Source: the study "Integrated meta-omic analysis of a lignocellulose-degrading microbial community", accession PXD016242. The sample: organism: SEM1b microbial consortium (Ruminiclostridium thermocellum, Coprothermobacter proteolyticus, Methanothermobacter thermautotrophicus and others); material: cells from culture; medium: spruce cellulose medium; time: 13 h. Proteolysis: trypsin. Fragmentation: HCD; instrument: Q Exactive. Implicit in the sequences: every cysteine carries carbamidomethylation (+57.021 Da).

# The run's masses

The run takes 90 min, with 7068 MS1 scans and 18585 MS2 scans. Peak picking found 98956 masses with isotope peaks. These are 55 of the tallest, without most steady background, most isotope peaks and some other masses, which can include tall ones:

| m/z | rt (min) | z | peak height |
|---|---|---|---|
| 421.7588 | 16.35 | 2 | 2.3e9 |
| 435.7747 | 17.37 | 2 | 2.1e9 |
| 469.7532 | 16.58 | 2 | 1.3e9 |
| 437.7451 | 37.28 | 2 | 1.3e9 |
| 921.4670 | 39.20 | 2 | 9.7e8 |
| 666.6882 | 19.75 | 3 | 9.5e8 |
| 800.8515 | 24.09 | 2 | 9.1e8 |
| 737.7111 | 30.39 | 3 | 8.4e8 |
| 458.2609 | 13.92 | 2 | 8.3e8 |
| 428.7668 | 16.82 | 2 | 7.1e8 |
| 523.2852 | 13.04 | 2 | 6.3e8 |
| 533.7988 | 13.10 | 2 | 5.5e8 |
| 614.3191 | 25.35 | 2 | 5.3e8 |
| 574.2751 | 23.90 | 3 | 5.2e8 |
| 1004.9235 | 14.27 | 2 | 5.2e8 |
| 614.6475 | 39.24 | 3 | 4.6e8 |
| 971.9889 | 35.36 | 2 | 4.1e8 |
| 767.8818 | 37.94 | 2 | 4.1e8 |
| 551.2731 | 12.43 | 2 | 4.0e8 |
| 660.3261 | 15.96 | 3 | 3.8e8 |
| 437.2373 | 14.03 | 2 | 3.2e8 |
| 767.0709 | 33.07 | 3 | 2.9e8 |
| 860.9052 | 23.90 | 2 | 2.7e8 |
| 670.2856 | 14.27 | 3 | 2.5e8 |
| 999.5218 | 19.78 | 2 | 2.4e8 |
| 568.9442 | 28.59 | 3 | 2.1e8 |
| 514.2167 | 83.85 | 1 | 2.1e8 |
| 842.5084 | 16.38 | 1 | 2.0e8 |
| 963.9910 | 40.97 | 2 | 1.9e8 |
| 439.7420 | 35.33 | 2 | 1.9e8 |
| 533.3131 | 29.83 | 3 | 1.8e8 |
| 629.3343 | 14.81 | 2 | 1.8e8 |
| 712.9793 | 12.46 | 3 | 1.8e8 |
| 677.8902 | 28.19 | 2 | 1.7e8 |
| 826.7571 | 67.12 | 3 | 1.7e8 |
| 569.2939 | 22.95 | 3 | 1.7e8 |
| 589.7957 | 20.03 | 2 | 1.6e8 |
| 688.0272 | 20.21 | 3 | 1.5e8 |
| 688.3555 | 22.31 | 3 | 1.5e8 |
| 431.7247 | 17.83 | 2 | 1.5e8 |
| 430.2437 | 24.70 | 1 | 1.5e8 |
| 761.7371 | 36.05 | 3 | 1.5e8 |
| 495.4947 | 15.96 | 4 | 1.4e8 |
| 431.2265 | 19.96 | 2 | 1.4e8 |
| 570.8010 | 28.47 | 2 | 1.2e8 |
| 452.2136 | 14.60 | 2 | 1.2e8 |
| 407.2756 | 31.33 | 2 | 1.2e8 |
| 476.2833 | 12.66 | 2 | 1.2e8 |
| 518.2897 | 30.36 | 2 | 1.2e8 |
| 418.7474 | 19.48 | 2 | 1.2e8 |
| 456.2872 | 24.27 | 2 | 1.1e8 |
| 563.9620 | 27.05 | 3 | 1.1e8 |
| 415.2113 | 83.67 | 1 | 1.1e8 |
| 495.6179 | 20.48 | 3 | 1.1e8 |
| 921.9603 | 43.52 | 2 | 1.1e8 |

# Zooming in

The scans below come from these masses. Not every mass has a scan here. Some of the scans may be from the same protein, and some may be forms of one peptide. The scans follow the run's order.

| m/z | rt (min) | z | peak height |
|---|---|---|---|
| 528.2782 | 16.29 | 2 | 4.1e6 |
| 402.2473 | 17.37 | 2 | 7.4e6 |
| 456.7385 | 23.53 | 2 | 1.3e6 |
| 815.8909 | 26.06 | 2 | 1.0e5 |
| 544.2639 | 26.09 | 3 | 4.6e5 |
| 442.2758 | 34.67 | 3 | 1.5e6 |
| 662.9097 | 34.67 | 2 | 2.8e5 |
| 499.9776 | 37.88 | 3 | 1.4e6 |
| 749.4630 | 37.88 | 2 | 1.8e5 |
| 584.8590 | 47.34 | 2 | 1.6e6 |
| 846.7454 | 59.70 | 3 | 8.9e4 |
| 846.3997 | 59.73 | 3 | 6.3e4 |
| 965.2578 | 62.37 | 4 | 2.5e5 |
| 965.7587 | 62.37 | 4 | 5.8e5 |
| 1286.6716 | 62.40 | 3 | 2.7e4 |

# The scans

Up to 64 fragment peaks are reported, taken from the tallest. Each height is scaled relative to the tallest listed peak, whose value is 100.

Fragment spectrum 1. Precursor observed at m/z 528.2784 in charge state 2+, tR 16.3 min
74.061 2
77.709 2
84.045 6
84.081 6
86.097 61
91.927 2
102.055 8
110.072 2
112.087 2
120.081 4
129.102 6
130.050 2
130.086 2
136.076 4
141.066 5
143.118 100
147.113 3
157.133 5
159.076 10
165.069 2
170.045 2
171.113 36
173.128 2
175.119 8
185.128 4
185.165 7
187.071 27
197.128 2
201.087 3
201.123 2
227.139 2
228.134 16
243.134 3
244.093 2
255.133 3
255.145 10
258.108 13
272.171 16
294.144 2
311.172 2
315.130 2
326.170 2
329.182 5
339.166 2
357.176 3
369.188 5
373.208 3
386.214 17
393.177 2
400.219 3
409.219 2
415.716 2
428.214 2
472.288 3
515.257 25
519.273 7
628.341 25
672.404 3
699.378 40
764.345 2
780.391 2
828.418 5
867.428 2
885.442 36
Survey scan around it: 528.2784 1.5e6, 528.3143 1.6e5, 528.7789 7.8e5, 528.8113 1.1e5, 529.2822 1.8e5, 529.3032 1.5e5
Possible identities: unidentified

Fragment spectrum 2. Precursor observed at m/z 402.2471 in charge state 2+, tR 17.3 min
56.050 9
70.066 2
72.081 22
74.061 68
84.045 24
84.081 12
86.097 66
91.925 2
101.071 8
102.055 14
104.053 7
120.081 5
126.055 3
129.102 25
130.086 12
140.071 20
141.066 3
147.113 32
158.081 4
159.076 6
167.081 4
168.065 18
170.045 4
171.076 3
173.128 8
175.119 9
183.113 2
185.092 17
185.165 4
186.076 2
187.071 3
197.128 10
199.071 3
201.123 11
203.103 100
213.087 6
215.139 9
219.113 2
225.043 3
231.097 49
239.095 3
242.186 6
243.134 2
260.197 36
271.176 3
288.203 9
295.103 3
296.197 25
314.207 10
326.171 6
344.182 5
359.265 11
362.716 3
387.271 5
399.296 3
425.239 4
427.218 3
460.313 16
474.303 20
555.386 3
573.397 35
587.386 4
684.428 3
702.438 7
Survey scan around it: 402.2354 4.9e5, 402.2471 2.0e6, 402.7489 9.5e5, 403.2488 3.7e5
Possible identities:
1. TTLEIVK: likely
2. TTLEVIK: long shot
The peaks leave doubt about the order of one residue pair.
Protein: Imidazole glycerol phosphate synthase subunit HisF (hisF, F4LW76, Tepidanaerobacter acetatoxydans), if the peptide is right
Identified fragments, taking the likeliest candidate:
Imm-V: 72.081
a1: 74.061
Imm-E-H2O: 84.045
Imm-K-NH3: 84.081
Imm-L/I: 86.097
Imm-E: 102.055
y1-H2O: 129.102
y1-NH3: 130.086
y1: 147.113
b2-H2O: 185.092
int TL-H2O: 197.128
b2: 203.103
int TL: 215.139
int LE: 243.134
int TLE-H2O: 326.171
int TLE: 344.182
y3: 359.265
b4-H2O: 427.218
y6-H2O: 684.428
y6: 702.438

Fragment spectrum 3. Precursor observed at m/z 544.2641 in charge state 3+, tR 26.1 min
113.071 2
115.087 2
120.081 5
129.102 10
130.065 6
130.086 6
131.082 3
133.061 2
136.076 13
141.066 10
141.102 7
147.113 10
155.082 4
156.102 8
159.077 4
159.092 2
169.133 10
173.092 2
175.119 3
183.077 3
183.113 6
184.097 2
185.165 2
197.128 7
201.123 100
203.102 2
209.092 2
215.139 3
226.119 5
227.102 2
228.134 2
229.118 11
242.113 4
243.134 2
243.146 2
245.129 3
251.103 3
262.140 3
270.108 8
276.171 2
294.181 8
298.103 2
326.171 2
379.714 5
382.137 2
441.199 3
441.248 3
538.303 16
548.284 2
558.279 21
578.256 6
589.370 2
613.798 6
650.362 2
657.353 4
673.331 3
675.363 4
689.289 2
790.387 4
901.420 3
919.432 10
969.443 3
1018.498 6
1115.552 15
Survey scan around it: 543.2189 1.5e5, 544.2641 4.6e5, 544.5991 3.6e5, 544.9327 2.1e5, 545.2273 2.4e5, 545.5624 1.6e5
Possible identities:
1. DIGTEPVEDHPFFK: near certain
Protein: Tetrahydromethanopterin S-methyltransferase subunit H (mtrH, O27224, Methanothermobacter thermautotrophicus)
Identified fragments:
Imm-F: 120.081
y1-H2O: 129.102
y1-NH3: 130.086
int GT-CO: 131.082
int GT-H2O: 141.066
y1: 147.113
int GT: 159.077
int PV-CO: 169.133
int PV: 197.128
a2: 201.123
int EP-H2O: 209.092
int EP: 227.102
b2: 229.118
int PF: 245.129
y2-H2O: 276.171
y2: 294.181
int EPV: 326.171
int EDH: 382.137
int PVED: 441.199
y3: 441.248
y4: 538.303
y9^2: 558.279
int PVEDH: 578.256
y10-H2O^2: 613.798
y11^2: 673.331
y5: 675.363
y6: 790.387
y7-H2O: 901.420
y7: 919.432
y8: 1018.498
y9: 1115.552

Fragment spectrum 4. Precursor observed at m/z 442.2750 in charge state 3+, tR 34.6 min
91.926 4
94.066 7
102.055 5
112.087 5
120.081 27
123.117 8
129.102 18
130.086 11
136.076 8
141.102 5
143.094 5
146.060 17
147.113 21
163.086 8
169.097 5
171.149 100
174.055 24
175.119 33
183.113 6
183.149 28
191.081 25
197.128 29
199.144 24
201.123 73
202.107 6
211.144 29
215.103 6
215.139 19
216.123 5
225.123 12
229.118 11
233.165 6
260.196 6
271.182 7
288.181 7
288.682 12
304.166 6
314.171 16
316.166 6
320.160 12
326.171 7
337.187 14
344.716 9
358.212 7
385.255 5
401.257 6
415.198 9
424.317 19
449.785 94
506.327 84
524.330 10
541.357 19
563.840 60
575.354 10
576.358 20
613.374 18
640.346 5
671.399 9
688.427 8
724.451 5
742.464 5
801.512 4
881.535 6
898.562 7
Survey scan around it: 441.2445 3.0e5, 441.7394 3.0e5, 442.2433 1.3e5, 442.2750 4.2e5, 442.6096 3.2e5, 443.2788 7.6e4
Possible identities:
1. VVDLPLFPIRR: near certain
Protein: Uncharacterized protein (COPRO5265_0783, B5Y8N3, Coprothermobacter proteolyticus)
Identified fragments:
Imm-R-NH3: 112.087
Imm-F: 120.081
a2: 171.149
y1: 175.119
int LP-CO: 183.149
b2: 199.144
int DL-CO: 201.123
int LP: 211.144
int VD: 215.103
int DL: 229.118
y4^2: 271.182
b3: 314.171
int DLP: 326.171
y5^2: 344.716
int PLF: 358.212
y6^2: 401.257
y7^2: 449.785
y8^2: 506.327
y4-NH3: 524.330
y4: 541.357
y9^2: 563.840
y10^2: 613.374
y5-NH3: 671.399
y5: 688.427
int PLFPIR: 724.451
y6: 801.512
y7-NH3: 881.535
y7: 898.562

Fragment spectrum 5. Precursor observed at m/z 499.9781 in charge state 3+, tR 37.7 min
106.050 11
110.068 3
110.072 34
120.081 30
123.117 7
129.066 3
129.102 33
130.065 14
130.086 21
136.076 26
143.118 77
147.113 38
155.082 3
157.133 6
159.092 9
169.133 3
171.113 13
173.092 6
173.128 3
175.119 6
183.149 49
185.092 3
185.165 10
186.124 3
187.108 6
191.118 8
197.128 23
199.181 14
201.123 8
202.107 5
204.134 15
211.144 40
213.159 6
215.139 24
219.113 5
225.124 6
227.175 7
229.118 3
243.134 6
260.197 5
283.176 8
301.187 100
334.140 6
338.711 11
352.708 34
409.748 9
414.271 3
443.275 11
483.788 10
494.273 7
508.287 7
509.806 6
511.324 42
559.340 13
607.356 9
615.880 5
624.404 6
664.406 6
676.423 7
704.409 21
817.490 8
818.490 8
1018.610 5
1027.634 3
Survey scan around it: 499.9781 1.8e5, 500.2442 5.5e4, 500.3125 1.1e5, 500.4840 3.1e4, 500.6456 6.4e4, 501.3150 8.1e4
Possible identities:
1. GIPLVSLGHIPLPGK: near certain
Protein: Adenine/guanine phosphoribosyltransferase-like protein (Cst_c18650, L7VPW0, Thermoclostridium stercorarium)
Identified fragments:
Imm-H: 110.072
y1-H2O: 129.102
y1-NH3: 130.086
a2: 143.118
y1: 147.113
int PG: 155.082
b2: 171.113
int SL-CO: 173.128
int IP-CO: 183.149
int LV-CO: 185.165
y2-H2O: 186.124
y2-NH3: 187.108
int SL: 201.123
y2: 204.134
int IP: 211.144
int LV: 213.159
y3-H2O: 283.176
y3: 301.187
y8^2: 409.748
y4: 414.271
y13^3: 443.275
y10^2: 509.806
y5: 511.324
y11^2: 559.340
y12^2: 615.880
y6: 624.404
y13^2: 664.406
y8: 818.490
y10: 1018.610

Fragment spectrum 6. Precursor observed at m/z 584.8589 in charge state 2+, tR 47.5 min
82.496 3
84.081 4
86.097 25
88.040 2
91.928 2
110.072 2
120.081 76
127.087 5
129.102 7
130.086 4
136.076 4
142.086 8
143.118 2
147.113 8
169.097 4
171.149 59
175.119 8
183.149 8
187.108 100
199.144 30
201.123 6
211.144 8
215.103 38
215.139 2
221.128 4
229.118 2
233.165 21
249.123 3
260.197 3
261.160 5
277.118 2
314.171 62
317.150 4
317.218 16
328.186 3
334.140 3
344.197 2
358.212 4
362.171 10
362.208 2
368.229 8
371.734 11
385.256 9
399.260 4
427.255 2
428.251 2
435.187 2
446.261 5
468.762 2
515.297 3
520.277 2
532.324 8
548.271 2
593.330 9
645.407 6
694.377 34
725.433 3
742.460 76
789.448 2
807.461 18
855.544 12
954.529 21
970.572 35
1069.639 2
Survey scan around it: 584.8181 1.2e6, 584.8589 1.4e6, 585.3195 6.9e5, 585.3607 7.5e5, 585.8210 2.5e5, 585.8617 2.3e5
Relative to scan 4, this peptide measures about 156.10 Da lighter. Shared peaks include that scan's b2, b3 and y1. Shifted by that mass, divided by the ion's charge: scan 4's y4 to 385.256 (y3 here), y5 to 532.324 (y4 here), y6 to 645.407 (y5 here), y7 to 742.460 (y6 here), y7^2 to 371.734 (y6^2 here).
Possible identities:
1. VVDLPLFPIR: near certain
Protein: Uncharacterized protein (COPRO5265_0783, B5Y8N3, Coprothermobacter proteolyticus)
Identified fragments:
Imm-L/I: 86.097
Imm-D: 88.040
Imm-F: 120.081
a2: 171.149
y1: 175.119
int LP-CO: 183.149
int VD-CO: 187.108
b2: 199.144
int DL-CO: 201.123
int LP: 211.144
int VD: 215.103
int DL: 229.118
int LF-CO: 233.165
int LF: 261.160
b3: 314.171
int VDL: 328.186
int PLF: 358.212
y3-NH3: 368.229
y6^2: 371.734
y3: 385.256
a4: 399.260
b4: 427.255
y4-NH3: 515.297
y4: 532.324
y5: 645.407
y6-NH3: 725.433
y6: 742.460
y7: 855.544
y8: 970.572
y9: 1069.639

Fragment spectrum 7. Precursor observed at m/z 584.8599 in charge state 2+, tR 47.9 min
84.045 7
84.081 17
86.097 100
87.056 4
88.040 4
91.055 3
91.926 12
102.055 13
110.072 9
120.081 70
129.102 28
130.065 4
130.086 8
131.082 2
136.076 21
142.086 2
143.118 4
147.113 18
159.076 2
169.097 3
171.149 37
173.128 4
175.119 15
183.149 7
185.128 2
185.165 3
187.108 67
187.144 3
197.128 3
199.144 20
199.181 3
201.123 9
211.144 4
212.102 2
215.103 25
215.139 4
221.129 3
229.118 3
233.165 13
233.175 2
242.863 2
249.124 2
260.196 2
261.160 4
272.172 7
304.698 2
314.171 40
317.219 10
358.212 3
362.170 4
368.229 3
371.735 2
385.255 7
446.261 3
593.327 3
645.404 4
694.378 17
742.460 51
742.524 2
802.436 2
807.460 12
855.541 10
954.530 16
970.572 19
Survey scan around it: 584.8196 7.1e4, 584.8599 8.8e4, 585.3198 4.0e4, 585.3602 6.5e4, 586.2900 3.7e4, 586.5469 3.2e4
Same precursor as scan 6 and at about the same time. Recurring here: that scan's b3, y1, y3, y5, y6, y6^2, y7 and y8.
Possible identities:
1. VVDLPLFPIR: near certain
Protein: Uncharacterized protein (COPRO5265_0783, B5Y8N3, Coprothermobacter proteolyticus)
Identified fragments:
Imm-L/I: 86.097
Imm-D: 88.040
Imm-F: 120.081
a2: 171.149
y1: 175.119
int LP-CO: 183.149
int VD-CO: 187.108
b2: 199.144
int DL-CO: 201.123
int LP: 211.144
int VD: 215.103
int DL: 229.118
int LF-CO: 233.165
int LF: 261.160
b3: 314.171
int PLF: 358.212
y3-NH3: 368.229
y6^2: 371.735
y3: 385.255
y5: 645.404
y6: 742.460
y7: 855.541
y8: 970.572

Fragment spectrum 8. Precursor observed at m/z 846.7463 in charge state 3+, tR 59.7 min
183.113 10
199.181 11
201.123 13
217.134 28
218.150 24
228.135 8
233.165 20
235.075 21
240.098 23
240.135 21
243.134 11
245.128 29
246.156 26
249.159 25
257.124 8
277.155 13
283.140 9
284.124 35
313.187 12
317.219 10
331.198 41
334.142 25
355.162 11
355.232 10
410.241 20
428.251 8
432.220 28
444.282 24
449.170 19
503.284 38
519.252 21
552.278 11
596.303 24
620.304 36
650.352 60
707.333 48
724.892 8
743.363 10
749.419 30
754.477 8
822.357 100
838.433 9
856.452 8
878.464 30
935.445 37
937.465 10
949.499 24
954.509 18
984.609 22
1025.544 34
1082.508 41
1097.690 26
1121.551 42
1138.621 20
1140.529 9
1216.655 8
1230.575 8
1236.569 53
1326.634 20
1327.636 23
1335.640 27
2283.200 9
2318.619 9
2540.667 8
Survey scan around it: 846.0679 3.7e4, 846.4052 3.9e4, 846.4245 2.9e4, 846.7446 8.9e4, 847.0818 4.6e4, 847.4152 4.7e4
Possible identities:
1. YLEFVGDVTDAPFFIDSTSGEAR with an M+2 precursor: very likely
Protein: Tetrahydromethanopterin S-methyltransferase subunit H (mtrH, O27224, Methanothermobacter thermautotrophicus)
Identified fragments:
y2: 246.156
a2: 249.159
b2: 277.155
int DAP: 284.124
y4: 432.220
y5: 519.252
y6: 620.304
y7: 707.333
y8: 822.357
y9: 935.445
y10: 1082.508
y12: 1326.634
y12 M+1: 1327.636

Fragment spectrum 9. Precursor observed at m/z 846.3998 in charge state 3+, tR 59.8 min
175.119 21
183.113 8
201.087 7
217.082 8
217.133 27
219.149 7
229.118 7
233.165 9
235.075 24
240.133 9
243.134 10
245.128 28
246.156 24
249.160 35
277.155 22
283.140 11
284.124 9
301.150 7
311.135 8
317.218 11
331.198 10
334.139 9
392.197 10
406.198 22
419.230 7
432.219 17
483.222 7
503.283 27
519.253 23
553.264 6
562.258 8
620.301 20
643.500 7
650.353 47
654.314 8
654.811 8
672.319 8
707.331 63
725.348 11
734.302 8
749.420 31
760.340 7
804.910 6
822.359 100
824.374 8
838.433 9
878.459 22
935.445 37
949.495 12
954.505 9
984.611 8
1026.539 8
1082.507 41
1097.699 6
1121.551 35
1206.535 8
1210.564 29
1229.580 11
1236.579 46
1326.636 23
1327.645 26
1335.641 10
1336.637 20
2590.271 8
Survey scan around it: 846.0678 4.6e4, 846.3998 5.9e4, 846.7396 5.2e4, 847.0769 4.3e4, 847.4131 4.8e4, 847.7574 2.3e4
Possible identities:
1. YLEFVGDVTDAPFFIDSTSGEAR with an M+1 precursor: near certain
Protein: Tetrahydromethanopterin S-methyltransferase subunit H (mtrH, O27224, Methanothermobacter thermautotrophicus)
Identified fragments:
y1: 175.119
int EA: 201.087
int TD: 217.082
int PF-CO: 217.133
int ID: 229.118
int LE: 243.134
int PF: 245.128
y2: 246.156
a2: 249.160
b2: 277.155
int DAP: 284.124
int PFF: 392.197
b3: 406.198
y4: 432.219
y5: 519.253
b4: 553.264
y6: 620.301
y12-H2O^2: 654.811
y7: 707.331
y8: 822.359
y9: 935.445
y10: 1082.507
b11: 1210.564
y11: 1229.580
y12: 1326.636
y12 M+1: 1327.645

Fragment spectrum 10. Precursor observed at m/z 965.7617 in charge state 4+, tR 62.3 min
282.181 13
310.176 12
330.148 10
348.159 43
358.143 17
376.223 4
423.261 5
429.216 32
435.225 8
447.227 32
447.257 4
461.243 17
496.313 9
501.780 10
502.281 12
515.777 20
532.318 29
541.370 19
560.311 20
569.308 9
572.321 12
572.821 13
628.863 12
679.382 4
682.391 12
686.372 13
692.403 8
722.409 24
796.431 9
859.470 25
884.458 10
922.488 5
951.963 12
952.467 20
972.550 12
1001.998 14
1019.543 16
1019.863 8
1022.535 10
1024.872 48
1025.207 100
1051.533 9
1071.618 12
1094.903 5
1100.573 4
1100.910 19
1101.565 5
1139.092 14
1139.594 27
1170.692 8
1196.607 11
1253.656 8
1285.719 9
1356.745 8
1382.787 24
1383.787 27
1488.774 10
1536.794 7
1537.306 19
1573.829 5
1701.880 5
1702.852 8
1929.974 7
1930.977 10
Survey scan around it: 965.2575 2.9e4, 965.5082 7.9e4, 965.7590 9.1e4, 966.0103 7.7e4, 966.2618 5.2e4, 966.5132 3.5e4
Possible identities:
1. VLSM[Oxidation]LPEPPNFILN[Deamidated]PHLLDETDADVVLHGLELYK with an M+1 precursor: toss-up
2. VLSM[Oxidation]LPEPPNFILNPHLLDETDADVVLHGLELYK with an M+2 precursor: long shot
3. VLSM[Oxidation]LPEPPN[Deamidated]FILNPHLLDETDADVVLHGLELYK with an M+1 precursor: long shot
The extra dalton could be deamidation or an isotope peak.
Protein: Uncharacterized protein (COPRO5265_0783, B5Y8N3, Coprothermobacter proteolyticus)
Identified fragments, taking the likeliest candidate:
b3-H2O: 282.181
y2: 310.176
int LSM[Oxidation]-H2O: 330.148
int LSM[Oxidation]: 348.159
y3: 423.261
b4-H2O: 429.216
b4: 447.227
int LSM[Oxidation]L: 461.243
b5-CH4SO: 496.313
a5: 532.318
b5: 560.311
int PPNFI: 569.308
int PPNFIL: 682.391
y6: 722.409
y7: 859.470
y24^3: 922.488
y8: 972.550
y27^3: 1025.207
y9: 1071.618
y29^3: 1100.573
y29^3 M+1: 1100.910
y20^2: 1139.092
y20^2 M+1: 1139.594
y10: 1170.692
y21^2: 1196.607
y11: 1285.719
y12: 1356.745
y26^2: 1488.774
y27^2: 1537.306
y15: 1701.880
y17: 1929.974
y17 M+1: 1930.977

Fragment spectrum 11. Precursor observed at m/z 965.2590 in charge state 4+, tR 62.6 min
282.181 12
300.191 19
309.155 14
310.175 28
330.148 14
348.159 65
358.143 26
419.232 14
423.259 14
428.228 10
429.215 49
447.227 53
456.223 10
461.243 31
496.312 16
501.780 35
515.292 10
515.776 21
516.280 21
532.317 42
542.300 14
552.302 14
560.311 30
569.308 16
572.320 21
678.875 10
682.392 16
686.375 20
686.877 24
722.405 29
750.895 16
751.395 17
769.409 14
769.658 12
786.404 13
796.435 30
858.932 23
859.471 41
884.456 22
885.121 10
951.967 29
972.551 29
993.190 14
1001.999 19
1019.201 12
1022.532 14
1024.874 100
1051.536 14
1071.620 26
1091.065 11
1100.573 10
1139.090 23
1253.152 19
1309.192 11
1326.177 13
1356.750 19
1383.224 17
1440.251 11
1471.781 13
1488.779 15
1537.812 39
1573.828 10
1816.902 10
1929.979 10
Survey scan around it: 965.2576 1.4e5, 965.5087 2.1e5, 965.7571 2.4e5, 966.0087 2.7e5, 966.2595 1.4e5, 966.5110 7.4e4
Possible identities:
1. VLSM[Oxidation]LPEPPNFILNPHLLDETDADVVLHGLELYK: near certain
Protein: Uncharacterized protein (COPRO5265_0783, B5Y8N3, Coprothermobacter proteolyticus)
Identified fragments:
b3-H2O: 282.181
b3: 300.191
int PPN: 309.155
y2: 310.175
int LSM[Oxidation]-H2O: 330.148
int LSM[Oxidation]: 348.159
a4: 419.232
y3: 423.259
b4-H2O: 429.215
b4: 447.227
int PPNF: 456.223
int LSM[Oxidation]L: 461.243
b5-CH4SO: 496.312
a5: 532.317
b5-H2O: 542.300
y4: 552.302
b5: 560.311
int PPNFI: 569.308
y12^2: 678.875
int PPNFIL: 682.392
y6: 722.405
b7: 786.404
y7: 859.471
y8: 972.551
y27^3: 1024.874
y9: 1071.620
y20^2: 1139.090
y23^2: 1309.192
y12: 1356.750
y13: 1471.781
y16: 1816.902
y17: 1929.979

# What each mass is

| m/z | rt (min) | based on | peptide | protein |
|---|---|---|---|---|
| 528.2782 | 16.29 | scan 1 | not assigned | - |
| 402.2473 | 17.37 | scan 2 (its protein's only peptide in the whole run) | TTLEIVK (uncertain) | hisF, if the peptide is right (rests on one peptide) |
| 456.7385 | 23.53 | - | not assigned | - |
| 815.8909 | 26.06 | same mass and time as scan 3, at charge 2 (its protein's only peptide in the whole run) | DIGTEPVEDHPFFK | mtrH (rests on one peptide) |
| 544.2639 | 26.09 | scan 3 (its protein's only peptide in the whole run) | DIGTEPVEDHPFFK | mtrH (rests on one peptide) |
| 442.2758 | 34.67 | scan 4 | VVDLPLFPIRR | Uncharacterized protein (B5Y8N3) |
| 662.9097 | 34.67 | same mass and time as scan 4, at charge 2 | VVDLPLFPIRR | Uncharacterized protein (B5Y8N3) |
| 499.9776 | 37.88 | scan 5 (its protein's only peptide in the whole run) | GIPLVSLGHIPLPGK | Adenine/guanine phosphoribosyltransferase-like protein (L7VPW0) (rests on one peptide) |
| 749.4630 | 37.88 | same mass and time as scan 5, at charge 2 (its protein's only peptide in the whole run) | GIPLVSLGHIPLPGK | Adenine/guanine phosphoribosyltransferase-like protein (L7VPW0) (rests on one peptide) |
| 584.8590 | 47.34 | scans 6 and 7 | VVDLPLFPIR | Uncharacterized protein (B5Y8N3) |
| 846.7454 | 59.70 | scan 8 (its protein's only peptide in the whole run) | YLEFVGDVTDAPFFIDSTSGEAR with an M+2 precursor | mtrH (rests on one peptide) |
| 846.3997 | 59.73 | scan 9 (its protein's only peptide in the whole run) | YLEFVGDVTDAPFFIDSTSGEAR with an M+1 precursor | mtrH (rests on one peptide) |
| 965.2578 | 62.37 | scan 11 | VLSM[Oxidation]LPEPPNFILNPHLLDETDADVVLHGLELYK | Uncharacterized protein (B5Y8N3) |
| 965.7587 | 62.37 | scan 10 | VLSM[Oxidation]LPEPPNFILN[Deamidated]PHLLDETDADVVLHGLELYK with an M+1 precursor (uncertain) | Uncharacterized protein (B5Y8N3) |
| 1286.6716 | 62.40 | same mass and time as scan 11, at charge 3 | VLSM[Oxidation]LPEPPNFILNPHLLDETDADVVLHGLELYK | Uncharacterized protein (B5Y8N3) |

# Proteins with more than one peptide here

- Scans 3, 8 and 9: 2 peptides of Tetrahydromethanopterin S-methyltransferase subunit H (mtrH, O27224, Methanothermobacter thermautotrophicus). These scans cover residues 87-109 and 295-308 of its 310 residues.
- Scans 4, 6, 7, 10 and 11: 3 peptides of Uncharacterized protein (COPRO5265_0783, B5Y8N3, Coprothermobacter proteolyticus). These scans cover residues 138-171 and 194-204 of its 210 residues.